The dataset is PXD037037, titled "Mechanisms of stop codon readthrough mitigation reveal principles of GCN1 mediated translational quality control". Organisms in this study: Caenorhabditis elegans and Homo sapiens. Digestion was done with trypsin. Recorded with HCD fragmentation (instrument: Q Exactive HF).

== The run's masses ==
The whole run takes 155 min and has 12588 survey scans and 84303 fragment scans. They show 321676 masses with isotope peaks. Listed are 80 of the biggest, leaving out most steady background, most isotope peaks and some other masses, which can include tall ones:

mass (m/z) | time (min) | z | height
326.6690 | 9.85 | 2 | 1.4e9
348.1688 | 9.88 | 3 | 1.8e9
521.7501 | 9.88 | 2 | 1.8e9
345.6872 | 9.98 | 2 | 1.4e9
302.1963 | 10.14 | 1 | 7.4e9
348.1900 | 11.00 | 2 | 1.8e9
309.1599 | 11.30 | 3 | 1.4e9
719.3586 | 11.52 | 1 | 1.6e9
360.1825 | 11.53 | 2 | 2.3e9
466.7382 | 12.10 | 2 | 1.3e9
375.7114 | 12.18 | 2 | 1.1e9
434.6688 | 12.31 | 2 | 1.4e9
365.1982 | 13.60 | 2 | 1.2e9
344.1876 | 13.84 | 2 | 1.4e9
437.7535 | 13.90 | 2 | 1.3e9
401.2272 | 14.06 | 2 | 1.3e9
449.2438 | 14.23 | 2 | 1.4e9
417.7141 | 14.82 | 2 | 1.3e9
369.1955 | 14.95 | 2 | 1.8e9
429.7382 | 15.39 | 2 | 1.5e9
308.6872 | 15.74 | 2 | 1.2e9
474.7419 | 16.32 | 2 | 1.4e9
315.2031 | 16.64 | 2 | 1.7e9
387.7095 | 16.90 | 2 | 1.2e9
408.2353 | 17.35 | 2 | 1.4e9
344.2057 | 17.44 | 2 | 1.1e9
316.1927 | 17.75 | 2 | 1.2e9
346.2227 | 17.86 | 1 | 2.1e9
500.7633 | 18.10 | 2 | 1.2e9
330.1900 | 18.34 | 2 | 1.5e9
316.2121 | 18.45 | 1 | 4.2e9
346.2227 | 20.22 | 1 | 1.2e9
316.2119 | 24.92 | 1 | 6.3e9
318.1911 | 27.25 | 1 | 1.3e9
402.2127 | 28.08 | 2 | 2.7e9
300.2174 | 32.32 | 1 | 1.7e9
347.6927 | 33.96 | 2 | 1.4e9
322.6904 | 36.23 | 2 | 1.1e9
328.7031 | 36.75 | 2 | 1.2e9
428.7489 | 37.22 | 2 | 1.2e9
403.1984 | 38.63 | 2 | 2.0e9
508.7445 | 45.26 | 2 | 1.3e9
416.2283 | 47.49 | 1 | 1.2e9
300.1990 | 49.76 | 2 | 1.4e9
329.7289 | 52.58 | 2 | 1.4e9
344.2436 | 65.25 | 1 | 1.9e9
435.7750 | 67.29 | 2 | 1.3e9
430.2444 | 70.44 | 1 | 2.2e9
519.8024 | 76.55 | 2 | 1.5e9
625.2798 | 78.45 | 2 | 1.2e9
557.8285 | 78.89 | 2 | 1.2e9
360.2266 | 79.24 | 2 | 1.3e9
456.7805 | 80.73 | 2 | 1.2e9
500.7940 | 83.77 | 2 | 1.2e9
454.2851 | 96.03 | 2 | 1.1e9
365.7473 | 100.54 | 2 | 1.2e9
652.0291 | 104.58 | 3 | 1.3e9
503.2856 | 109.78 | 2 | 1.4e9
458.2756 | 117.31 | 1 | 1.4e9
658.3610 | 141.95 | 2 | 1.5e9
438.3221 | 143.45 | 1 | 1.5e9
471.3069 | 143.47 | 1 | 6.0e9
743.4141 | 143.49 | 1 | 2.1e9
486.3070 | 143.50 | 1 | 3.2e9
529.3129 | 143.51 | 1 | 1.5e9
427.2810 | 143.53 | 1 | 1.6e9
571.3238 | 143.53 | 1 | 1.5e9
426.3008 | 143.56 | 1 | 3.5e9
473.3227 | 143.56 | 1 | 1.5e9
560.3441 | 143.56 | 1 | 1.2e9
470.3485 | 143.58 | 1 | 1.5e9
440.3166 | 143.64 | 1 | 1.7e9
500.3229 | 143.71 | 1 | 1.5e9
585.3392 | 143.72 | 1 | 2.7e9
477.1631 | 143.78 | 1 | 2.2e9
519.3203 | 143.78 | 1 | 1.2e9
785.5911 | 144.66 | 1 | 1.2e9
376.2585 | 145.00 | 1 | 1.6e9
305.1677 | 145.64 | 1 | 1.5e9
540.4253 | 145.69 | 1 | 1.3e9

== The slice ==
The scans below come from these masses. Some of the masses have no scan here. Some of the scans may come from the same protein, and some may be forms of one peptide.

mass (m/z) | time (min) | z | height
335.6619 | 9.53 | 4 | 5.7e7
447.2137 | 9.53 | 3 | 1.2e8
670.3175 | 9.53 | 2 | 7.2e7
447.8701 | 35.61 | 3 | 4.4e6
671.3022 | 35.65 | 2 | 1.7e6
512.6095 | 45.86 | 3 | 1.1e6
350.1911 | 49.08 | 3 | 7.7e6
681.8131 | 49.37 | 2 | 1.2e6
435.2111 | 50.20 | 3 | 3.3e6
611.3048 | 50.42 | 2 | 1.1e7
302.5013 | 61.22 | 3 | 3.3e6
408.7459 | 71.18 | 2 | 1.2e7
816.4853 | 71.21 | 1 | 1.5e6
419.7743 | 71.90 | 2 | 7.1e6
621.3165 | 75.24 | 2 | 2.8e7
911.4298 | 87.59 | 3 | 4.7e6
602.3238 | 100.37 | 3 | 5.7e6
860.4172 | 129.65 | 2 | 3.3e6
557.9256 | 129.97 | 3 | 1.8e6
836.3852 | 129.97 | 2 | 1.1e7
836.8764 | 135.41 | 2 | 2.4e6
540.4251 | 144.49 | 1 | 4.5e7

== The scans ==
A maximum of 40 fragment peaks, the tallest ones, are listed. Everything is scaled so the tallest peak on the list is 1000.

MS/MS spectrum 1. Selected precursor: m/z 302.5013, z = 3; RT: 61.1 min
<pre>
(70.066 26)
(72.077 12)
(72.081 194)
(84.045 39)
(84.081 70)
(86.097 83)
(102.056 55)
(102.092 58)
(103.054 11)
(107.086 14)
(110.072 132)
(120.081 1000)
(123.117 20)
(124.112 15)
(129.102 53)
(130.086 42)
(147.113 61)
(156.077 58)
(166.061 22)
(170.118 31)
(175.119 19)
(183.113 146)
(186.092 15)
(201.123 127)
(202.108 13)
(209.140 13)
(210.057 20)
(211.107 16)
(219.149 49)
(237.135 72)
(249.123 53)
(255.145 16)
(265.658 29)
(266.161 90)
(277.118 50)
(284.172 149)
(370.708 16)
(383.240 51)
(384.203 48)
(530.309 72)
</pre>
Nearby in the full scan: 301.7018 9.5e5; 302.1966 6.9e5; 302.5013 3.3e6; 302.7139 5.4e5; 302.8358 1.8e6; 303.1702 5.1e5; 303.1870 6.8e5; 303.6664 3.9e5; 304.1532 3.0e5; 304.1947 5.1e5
Annotated peaks: 147.113 (y1 +K) | 284.172 (y2 +H) | 383.240 (y3 +V) | 530.309 (y4 +F) | 265.658 (y4++) | 277.118 (b2 +FE) | 129.102 (y1-H2O) | 130.086 (y1-NH3) | 266.161 (y2-H2O) | 370.708 (y6-H2O++) | 249.123 (a2) | 209.140 (VH-CO internal) | 237.135 (VH internal) | 384.203 (FVH internal) | 72.081 (imm V) | 84.045 (imm E-H2O) | 84.081 (imm K-NH3) | 102.056 (imm E) | 110.072 (imm H) | 120.081 (imm F)
Sequences that fit:
  FEVFVHK: 0.99
Protein: Ras-related GTP-binding protein C (ragc-1, G5EGB3)

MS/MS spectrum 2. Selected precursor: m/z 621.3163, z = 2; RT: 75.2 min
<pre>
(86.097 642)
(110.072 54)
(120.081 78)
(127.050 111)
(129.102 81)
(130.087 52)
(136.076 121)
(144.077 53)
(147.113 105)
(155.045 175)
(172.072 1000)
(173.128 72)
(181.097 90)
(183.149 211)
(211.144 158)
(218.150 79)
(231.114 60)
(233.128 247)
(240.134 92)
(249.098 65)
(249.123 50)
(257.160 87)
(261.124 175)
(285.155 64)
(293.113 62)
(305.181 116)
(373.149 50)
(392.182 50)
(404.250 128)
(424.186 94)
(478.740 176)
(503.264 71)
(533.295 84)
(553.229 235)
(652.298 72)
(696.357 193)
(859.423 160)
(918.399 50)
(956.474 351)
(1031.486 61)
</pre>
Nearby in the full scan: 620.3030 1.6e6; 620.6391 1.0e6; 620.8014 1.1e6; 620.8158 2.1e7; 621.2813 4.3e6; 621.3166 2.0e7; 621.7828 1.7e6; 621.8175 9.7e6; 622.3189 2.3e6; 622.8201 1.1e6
Annotated peaks: 147.113 (y1 +K) | 218.150 (y2 +A) | 305.181 (y3 +S) | 404.250 (y4 +V) | 533.295 (y5 +E) | 696.357 (y6 +Y) | 859.423 (y7 +Y) | 956.474 (y8 +P) | 478.740 (y8++) | 172.072 (b2 +GN) | 285.155 (b3 +I) | 129.102 (y1-H2O) | 130.087 (y1-NH3) | 155.045 (b2-NH3) | 144.077 (a2) | 257.160 (a3) | 183.149 (IP-CO internal) | 211.144 (IP internal) | 233.128 (PY-CO internal) | 261.124 (PY internal) | 293.113 (YE internal) | 392.182 (YEV internal) | 424.186 (PYY internal) | 553.229 (PYYE internal) | 652.298 (PYYEV internal) | 86.097 (imm L/I) | 136.076 (imm Y)
Sequences that fit:
  GNIPYYEVSAK as its M+1 isotope: 0.90

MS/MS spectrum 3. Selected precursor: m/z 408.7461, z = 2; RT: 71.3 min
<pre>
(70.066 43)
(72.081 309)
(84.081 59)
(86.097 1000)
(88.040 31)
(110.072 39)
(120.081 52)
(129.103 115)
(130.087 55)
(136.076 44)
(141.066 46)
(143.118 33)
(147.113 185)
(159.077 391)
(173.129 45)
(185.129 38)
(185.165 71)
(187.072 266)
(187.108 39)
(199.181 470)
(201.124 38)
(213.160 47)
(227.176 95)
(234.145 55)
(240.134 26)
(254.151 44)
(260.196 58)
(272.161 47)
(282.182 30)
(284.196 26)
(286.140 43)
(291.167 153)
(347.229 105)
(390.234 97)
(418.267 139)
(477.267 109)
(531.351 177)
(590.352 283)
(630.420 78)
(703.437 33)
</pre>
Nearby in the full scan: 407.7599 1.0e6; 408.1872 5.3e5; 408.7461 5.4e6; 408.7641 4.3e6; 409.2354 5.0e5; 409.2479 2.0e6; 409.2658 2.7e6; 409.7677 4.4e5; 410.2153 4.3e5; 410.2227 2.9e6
Annotated peaks: 147.113 (y1 +K) | 260.196 (y2 +L) | 347.229 (y3 +S) | 418.267 (y4 +A) | 531.351 (y5 +L) | 630.420 (y6 +V) | 187.072 (b2 +DA) | 286.140 (b3 +V) | 129.103 (y1-H2O) | 130.087 (y1-NH3) | 201.124 (y4-NH3++) | 88.040 (a1) | 159.077 (a2) | 185.129 (LA internal) | 185.165 (VL-CO internal) | 213.160 (VL internal) | 254.151 (LAS-H2O internal) | 272.161 (LAS internal) | 284.196 (AVL internal) | 72.081 (imm V) | 84.081 (imm K-NH3) | 86.097 (imm L/I)
Sequences that fit:
  DAVLASLK: 0.99
Protein: alanine transaminase (C32F10.8, O01685)

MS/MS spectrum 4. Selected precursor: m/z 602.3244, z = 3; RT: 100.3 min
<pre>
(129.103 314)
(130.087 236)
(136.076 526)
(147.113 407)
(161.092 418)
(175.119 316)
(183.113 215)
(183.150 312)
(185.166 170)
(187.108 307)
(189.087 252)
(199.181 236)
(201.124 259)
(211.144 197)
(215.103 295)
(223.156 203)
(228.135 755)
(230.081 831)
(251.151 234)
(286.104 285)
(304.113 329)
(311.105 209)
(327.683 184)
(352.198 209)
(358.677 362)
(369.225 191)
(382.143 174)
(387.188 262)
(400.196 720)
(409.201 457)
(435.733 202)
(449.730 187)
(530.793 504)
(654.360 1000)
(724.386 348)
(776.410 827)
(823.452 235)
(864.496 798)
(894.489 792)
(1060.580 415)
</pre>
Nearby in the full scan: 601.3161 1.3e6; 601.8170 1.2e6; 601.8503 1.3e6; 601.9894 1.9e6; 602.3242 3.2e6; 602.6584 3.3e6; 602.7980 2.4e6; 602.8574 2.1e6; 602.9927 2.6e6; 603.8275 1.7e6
Annotated peaks: 175.119 (y1 +R) | 369.225 (y3 +PP) | 776.410 (y6 +PFY) | 251.151 (b2 +HL) | 358.677 (b7++) | 409.201 (b8++ +T) | 400.196 (b8-H2O++) | 449.730 (b9-H2O++) | 223.156 (a2) | 352.198 (a3) | 136.076 (imm Y)
Sequences that fit:
  HLEAAGHTVIPFYPPR: 0.90
Protein: Fatty acid amide hydrolase 1 (faah-1, Q17449)
Likely also present: YM[Oxidation]AVC[Carbamidomethyl]LLYR [z=2] - 311.105 (b2) | 382.143 (b3) | 724.386 (y5) | 823.452 (y6) | 894.489 (y7)

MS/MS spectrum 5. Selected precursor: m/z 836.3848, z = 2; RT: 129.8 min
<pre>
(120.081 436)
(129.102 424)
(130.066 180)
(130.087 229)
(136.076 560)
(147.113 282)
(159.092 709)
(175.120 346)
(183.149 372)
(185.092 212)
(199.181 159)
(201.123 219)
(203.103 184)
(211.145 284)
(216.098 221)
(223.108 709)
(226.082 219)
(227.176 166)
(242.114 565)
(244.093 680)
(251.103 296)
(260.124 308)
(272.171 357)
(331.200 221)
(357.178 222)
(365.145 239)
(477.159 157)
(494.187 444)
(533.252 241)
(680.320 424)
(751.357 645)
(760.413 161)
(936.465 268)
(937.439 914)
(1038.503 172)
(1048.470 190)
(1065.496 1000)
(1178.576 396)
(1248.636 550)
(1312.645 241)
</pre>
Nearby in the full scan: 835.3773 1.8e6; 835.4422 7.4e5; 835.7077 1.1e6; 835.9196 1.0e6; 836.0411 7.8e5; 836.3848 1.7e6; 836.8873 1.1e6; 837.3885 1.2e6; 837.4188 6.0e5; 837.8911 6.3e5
Annotated peaks: 175.120 (y1 +R) | 272.171 (y2 +P) | 533.252 (y4 +C[Carbamidomethyl]T) | 680.320 (y5 +F) | 751.357 (y6 +A) | 937.439 (y7 +W) | 1065.496 (y8 +Q) | 1178.576 (y9 +I) | 251.103 (b2 +SY) | 365.145 (b3 +N) | 494.187 (b4 +E) | 1048.470 (y8-NH3) | 477.159 (b4-NH3) | 223.108 (a2) | 216.098 (NE-CO internal) | 226.082 (NE-H2O internal) | 244.093 (NE internal) | 357.178 (NEI internal) | 120.081 (imm F) | 136.076 (imm Y) | 159.092 (imm W)
Sequences that fit:
  SYNEIQWAFC[Carbamidomethyl]TPR: 0.99
Protein: DUF19 domain-containing protein (C08A9.10, Q27GT6)

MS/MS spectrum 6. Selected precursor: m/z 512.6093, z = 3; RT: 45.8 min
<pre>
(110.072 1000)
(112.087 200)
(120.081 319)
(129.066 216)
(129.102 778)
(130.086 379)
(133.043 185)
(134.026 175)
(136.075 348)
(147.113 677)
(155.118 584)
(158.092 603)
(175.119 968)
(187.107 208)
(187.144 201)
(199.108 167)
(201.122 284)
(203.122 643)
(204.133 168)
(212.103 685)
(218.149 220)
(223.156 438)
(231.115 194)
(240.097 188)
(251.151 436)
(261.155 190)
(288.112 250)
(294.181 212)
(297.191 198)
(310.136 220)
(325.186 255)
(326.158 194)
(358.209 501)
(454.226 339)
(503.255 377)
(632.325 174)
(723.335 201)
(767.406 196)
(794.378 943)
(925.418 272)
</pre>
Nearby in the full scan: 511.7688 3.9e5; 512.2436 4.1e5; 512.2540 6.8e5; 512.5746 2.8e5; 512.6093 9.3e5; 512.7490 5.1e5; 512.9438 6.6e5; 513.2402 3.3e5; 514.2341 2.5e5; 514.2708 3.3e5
Annotated peaks: -
Sequences that fit: no peptide assigned

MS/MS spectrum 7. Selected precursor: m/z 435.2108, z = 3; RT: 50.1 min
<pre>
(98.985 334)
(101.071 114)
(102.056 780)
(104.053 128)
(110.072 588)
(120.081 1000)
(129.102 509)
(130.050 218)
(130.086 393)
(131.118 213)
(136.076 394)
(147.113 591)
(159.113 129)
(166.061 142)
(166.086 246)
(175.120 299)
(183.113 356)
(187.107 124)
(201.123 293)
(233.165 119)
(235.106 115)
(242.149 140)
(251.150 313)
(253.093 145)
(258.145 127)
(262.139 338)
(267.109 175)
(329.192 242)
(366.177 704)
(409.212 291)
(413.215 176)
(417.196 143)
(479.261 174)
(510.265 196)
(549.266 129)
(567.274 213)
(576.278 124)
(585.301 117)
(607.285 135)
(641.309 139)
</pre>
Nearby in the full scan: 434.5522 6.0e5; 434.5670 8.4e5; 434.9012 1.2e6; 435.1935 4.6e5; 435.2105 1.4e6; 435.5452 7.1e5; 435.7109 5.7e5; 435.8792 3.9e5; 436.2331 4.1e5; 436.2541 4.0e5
Annotated peaks: 147.113 (y1 +K) | 262.139 (y2 +D) | 409.212 (y3 +F) | 567.274 (y5 +GT) | 251.150 (b2 +IH) | 366.177 (b3 +D) | 479.261 (b4 +I) | 129.102 (y1-H2O) | 130.086 (y1-NH3) | 549.266 (y5-H2O) | 253.093 (HD internal) | 102.056 (imm E) | 110.072 (imm H) | 120.081 (imm F)
Sequences that fit:
  IHDIEEGTFDK: 0.99
Protein: Leucine-rich repeat-containing protein egg-6 (egg-6, P90920)

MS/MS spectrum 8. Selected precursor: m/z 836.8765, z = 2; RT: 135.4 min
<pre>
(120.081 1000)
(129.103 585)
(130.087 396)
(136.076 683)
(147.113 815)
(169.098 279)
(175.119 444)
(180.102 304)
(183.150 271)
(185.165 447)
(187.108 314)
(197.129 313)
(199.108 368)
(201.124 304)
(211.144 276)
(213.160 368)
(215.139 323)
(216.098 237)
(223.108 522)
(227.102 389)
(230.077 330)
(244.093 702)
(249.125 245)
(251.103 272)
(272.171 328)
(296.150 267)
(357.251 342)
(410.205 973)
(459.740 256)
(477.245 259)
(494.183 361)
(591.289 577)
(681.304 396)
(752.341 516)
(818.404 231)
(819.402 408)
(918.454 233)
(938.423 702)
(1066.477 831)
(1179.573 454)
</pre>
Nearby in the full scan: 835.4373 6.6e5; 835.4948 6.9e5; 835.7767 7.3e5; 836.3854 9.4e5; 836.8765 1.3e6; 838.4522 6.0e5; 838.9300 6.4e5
Annotated peaks: -
Sequences that fit: no reliable match

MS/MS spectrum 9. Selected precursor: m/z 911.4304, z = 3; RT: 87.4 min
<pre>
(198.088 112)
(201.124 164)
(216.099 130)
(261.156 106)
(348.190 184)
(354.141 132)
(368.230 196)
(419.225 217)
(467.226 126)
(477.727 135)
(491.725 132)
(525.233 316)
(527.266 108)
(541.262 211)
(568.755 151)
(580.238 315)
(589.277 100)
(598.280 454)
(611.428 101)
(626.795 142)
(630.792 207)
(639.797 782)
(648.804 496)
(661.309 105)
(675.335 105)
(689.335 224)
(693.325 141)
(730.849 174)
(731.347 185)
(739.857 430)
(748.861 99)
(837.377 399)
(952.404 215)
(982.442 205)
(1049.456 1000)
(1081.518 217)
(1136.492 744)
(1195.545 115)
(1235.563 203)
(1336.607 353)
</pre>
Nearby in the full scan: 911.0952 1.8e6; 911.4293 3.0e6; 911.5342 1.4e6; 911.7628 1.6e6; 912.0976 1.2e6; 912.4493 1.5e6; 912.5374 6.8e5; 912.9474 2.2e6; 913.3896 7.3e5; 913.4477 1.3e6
Annotated peaks: -
Sequences that fit: not identified

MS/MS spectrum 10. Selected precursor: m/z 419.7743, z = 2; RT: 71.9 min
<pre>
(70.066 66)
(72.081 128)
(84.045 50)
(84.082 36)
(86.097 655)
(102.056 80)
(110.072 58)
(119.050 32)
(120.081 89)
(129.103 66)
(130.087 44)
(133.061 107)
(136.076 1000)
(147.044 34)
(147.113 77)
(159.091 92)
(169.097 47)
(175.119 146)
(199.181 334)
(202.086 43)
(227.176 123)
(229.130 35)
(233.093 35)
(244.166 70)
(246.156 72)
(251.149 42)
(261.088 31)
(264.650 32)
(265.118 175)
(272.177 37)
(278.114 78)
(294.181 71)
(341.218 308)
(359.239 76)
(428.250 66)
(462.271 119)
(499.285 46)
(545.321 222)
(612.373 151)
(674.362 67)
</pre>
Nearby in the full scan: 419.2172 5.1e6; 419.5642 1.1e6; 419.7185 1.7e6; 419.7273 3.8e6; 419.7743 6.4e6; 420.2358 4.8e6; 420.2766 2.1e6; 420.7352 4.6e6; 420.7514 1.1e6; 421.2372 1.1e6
Annotated peaks: 147.113 (y1 +K) | 244.166 (y2 +P) | 341.218 (y3 +P) | 428.250 (y4 +S) | 499.285 (y5 +A) | 612.373 (y6 +L) | 227.176 (b2 +LL) | 129.103 (y1-H2O) | 130.087 (y1-NH3) | 199.181 (a2) | 70.066 (imm P) | 84.082 (imm K-NH3) | 86.097 (imm L/I)
Sequences that fit:
  LLLASPPK: 0.99
Protein: Acyltransferase 3 domain-containing protein (oac-46, Q94056)

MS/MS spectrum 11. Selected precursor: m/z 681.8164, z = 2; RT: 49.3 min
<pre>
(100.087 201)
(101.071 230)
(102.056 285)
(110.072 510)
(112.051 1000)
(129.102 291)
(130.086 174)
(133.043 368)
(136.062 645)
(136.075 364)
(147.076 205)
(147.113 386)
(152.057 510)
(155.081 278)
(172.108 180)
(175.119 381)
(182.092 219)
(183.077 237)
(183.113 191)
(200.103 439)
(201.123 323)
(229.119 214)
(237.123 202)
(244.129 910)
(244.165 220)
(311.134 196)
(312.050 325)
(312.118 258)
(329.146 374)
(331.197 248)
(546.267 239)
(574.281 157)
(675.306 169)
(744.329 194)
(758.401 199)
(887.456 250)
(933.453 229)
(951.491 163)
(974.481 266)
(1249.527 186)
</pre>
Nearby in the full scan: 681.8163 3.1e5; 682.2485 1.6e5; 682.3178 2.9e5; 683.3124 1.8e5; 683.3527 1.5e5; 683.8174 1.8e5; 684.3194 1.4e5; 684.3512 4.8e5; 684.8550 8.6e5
Annotated peaks: 147.113 (y1 +K) | 244.165 (y2 +P) | 331.197 (y3 +S) | 574.281 (y5 +QD) | 758.401 (y7 +AI) | 887.456 (y8 +E) | 974.481 (y9 +S) | 1249.527 (y11 +DC[Carbamidomethyl]) | 229.119 (b2 +ID) | 129.102 (y1-H2O) | 130.086 (y1-NH3) | 201.123 (a2) | 101.071 (imm Q) | 102.056 (imm E) | 133.043 (imm C(cam))
Sequences that fit:
  IDC[Carbamidomethyl]SEAIQDSPK: 0.99
Protein: Arf-GAP with ANK repeat and PH domain-containing protein cnt-1 (cnt-1, Q9XXH8)

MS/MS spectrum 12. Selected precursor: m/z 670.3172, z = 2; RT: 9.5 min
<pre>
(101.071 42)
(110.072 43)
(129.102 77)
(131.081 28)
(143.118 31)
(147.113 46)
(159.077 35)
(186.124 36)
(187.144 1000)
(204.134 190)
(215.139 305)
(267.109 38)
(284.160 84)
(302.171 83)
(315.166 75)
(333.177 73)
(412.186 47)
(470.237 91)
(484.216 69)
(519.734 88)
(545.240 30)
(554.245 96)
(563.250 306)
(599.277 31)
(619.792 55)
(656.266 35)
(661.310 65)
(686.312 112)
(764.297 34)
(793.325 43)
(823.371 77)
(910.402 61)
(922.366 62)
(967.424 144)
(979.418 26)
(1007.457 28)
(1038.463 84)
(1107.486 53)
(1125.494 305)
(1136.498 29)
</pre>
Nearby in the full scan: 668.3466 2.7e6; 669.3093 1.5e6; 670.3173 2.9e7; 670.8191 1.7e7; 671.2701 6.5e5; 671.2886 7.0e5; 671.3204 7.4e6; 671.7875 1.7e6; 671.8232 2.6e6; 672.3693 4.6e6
Annotated peaks: 147.113 (y1 +K) | 204.134 (y2 +G) | 333.177 (y3 +E) | 470.237 (y4 +H) | 599.277 (y5 +E) | 686.312 (y6 +S) | 823.371 (y7 +H) | 412.186 (y7++) | 910.402 (y8 +S) | 967.424 (y9 +G) | 484.216 (y9++) | 1038.463 (y10 +A) | 519.734 (y10++) | 1125.494 (y11 +S) | 563.250 (y11++) | 619.792 (y12++ +L) | 215.139 (b2 +TL) | 302.171 (b3 +S) | 1007.457 (b10) | 1136.498 (b11 +E) | 129.102 (y1-H2O) | 186.124 (y2-H2O) | 315.166 (y3-H2O) | 1107.486 (y11-H2O) | 554.245 (y11-H2O++) | 284.160 (b3-H2O) | 187.144 (a2) | 661.310 (p-H2O++) | 131.081 (SA-CO internal) | 159.077 (SA internal) | 267.109 (EH internal) | 110.072 (imm H)
Sequences that fit:
  TLSAGSHSEHEGK: 0.99
Protein: Cysteine-rich protein 1 (valv-1, Q17522)

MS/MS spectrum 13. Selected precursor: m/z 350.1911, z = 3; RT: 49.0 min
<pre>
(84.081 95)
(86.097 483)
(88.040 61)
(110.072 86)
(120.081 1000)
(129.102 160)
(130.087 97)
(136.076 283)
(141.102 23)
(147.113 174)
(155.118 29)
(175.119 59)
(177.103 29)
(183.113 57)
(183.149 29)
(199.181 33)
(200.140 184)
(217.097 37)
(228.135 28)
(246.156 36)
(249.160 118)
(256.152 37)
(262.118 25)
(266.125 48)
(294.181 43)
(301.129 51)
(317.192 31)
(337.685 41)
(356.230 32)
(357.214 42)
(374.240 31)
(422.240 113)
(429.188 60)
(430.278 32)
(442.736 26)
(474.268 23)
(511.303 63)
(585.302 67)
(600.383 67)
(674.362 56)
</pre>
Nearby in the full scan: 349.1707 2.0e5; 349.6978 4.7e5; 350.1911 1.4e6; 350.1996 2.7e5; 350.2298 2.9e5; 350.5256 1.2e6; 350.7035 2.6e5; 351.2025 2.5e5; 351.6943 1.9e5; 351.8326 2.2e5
Annotated peaks: 147.113 (y1 +K) | 374.240 (y3 +QV) | 511.303 (y4 +H) | 256.152 (y4++) | 674.362 (y5 +Y) | 337.685 (y5++) | 262.118 (b2 +FN) | 129.102 (y1-H2O) | 130.087 (y1-NH3) | 356.230 (y3-H2O) | 357.214 (y3-NH3) | 442.736 (y7-NH3++) | 200.140 (NI-CO internal) | 228.135 (NI internal) | 266.125 (HQ internal) | 301.129 (YH internal) | 429.188 (YHQ internal) | 84.081 (imm K-NH3) | 86.097 (imm L/I) | 110.072 (imm H) | 120.081 (imm F) | 136.076 (imm Y)
Sequences that fit:
  FNIYHQVK: 0.99
Protein: Ras-related GTP-binding protein C (ragc-1, G5EGB3)

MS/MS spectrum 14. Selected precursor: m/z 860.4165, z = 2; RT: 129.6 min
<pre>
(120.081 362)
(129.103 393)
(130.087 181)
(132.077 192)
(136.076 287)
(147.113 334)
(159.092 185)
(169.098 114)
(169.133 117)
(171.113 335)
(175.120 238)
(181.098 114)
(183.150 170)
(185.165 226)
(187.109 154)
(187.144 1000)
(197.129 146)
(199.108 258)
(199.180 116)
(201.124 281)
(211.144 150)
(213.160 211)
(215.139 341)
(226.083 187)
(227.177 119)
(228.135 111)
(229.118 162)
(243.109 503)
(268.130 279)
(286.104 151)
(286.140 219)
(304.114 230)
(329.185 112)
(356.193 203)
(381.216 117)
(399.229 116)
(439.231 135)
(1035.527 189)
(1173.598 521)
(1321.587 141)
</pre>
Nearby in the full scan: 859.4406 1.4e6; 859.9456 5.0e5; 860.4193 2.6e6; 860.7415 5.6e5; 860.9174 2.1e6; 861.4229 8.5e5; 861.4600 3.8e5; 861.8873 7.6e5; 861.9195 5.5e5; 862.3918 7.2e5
Annotated peaks: 175.120 (y1 +R) | 1173.598 (y10) | 304.114 (b3 +STD) | 286.104 (b3-H2O)
Sequences that fit:
  STDLEPATIMEENLR as its M+1 isotope: 0.50
  DIGSALTRM[Oxidation]C[Carbamidomethyl]MRHR: 0.05
Protein: Arf-GAP with ANK repeat and PH domain-containing protein cnt-1 (cnt-1, Q9XXH8), if the peptide is right

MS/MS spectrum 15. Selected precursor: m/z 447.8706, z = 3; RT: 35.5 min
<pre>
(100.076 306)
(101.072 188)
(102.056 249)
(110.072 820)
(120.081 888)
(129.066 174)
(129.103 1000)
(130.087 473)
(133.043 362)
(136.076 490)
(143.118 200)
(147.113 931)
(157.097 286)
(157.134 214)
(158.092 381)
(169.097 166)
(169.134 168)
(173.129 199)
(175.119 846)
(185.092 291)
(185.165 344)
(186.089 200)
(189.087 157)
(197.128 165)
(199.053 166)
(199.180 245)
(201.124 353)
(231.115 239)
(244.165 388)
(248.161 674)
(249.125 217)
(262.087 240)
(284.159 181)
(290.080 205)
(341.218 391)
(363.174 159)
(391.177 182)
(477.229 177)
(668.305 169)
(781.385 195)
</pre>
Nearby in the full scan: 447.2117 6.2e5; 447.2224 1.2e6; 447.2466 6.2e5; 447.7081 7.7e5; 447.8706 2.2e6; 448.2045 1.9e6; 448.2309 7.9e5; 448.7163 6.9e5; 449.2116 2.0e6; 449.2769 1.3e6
Annotated peaks: 147.113 (y1 +K) | 244.165 (y2 +P) | 341.218 (y3 +P) | 363.174 (y6++ +HC[Carbamidomethyl]S) | 477.229 (y8++ +LD) | 290.080 (b2 +C[Carbamidomethyl]E) | 129.103 (y1-H2O) | 130.087 (y1-NH3) | 133.043 (a1) | 262.087 (a2) | 102.056 (imm E) | 110.072 (imm H)
Sequences that fit:
  C[Carbamidomethyl]EVLDHC[Carbamidomethyl]SPPK: 0.99
Protein: DUF19 domain-containing protein (C08A9.10, Q27GT6)

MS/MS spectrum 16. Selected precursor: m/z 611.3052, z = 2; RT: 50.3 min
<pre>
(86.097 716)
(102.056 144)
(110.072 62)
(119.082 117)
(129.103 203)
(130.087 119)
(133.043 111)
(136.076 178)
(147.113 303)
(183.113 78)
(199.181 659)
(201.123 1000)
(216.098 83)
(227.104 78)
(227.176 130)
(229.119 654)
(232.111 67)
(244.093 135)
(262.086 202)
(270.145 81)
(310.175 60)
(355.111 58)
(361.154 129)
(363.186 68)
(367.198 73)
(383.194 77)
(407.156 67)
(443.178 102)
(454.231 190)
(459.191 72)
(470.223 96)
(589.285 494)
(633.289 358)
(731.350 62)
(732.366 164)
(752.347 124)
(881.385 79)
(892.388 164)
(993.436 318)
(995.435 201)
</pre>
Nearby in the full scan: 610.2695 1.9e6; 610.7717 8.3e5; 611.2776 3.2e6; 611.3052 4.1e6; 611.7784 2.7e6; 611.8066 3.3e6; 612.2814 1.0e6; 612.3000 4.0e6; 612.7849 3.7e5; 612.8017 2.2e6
Annotated peaks: 147.113 (y1 +K) | 363.186 (y3 +TD) | 589.285 (y5 +PE) | 752.347 (y6 +Y) | 881.385 (y7 +E) | 995.435 (y8 +N) | 227.176 (b2 +LI) | 129.103 (y1-H2O) | 130.087 (y1-NH3) | 199.181 (a2) | 407.156 (NEY internal) | 443.178 (PETD internal) | 86.097 (imm L/I) | 102.056 (imm E) | 136.076 (imm Y)
Sequences that fit:
  LINEYPETDK: 0.99
Protein: Fatty acid amide hydrolase 1 (faah-1, Q17449)

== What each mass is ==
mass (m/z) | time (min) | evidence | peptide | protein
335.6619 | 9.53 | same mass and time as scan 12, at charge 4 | TLSAGSHSEHEGK | valv-1
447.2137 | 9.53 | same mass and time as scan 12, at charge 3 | TLSAGSHSEHEGK | valv-1
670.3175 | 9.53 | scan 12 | TLSAGSHSEHEGK | valv-1
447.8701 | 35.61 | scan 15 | C[Carbamidomethyl]EVLDHC[Carbamidomethyl]SPPK | C08A9.10
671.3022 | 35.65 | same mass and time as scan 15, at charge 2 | C[Carbamidomethyl]EVLDHC[Carbamidomethyl]SPPK | C08A9.10
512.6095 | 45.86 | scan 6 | unknown | -
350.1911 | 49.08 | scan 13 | FNIYHQVK | ragc-1
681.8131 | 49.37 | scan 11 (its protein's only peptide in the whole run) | IDC[Carbamidomethyl]SEAIQDSPK | cnt-1 (rests on one peptide)
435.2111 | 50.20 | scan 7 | IHDIEEGTFDK | egg-6
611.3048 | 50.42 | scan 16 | LINEYPETDK | faah-1
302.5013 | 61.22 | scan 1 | FEVFVHK | ragc-1
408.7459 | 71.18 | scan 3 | DAVLASLK | C32F10.8
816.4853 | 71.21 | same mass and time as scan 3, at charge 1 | DAVLASLK | C32F10.8
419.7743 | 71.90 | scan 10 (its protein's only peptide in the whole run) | LLLASPPK | oac-46 (rests on one peptide)
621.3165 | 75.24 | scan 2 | GNIPYYEVSAK as its M+1 isotope | -
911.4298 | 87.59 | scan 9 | unknown | -
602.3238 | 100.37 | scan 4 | HLEAAGHTVIPFYPPR | faah-1
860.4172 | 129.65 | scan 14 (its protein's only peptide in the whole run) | STDLEPATIMEENLR as its M+1 isotope (only a guess) | cnt-1, if the peptide is right (rests on one peptide)
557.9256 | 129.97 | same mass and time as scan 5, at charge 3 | SYNEIQWAFC[Carbamidomethyl]TPR | C08A9.10
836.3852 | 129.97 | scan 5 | SYNEIQWAFC[Carbamidomethyl]TPR | C08A9.10
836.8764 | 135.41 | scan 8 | unknown | -
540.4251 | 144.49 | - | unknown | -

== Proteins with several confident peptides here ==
- Scans 1 and 13: 2 peptides of Ras-related GTP-binding protein C (ragc-1, G5EGB3). These scans cover residues 137-143 and 157-164 of its 338 residues.
- Scans 4 and 16: 2 peptides of Fatty acid amide hydrolase 1 (faah-1, Q17449). These scans cover residues 351-366 and 518-527 of its 572 residues.
- Scans 5 and 15: 2 peptides of DUF19 domain-containing protein (C08A9.10, Q27GT6). These scans cover residues 111-123 and 128-138 of its 139 residues.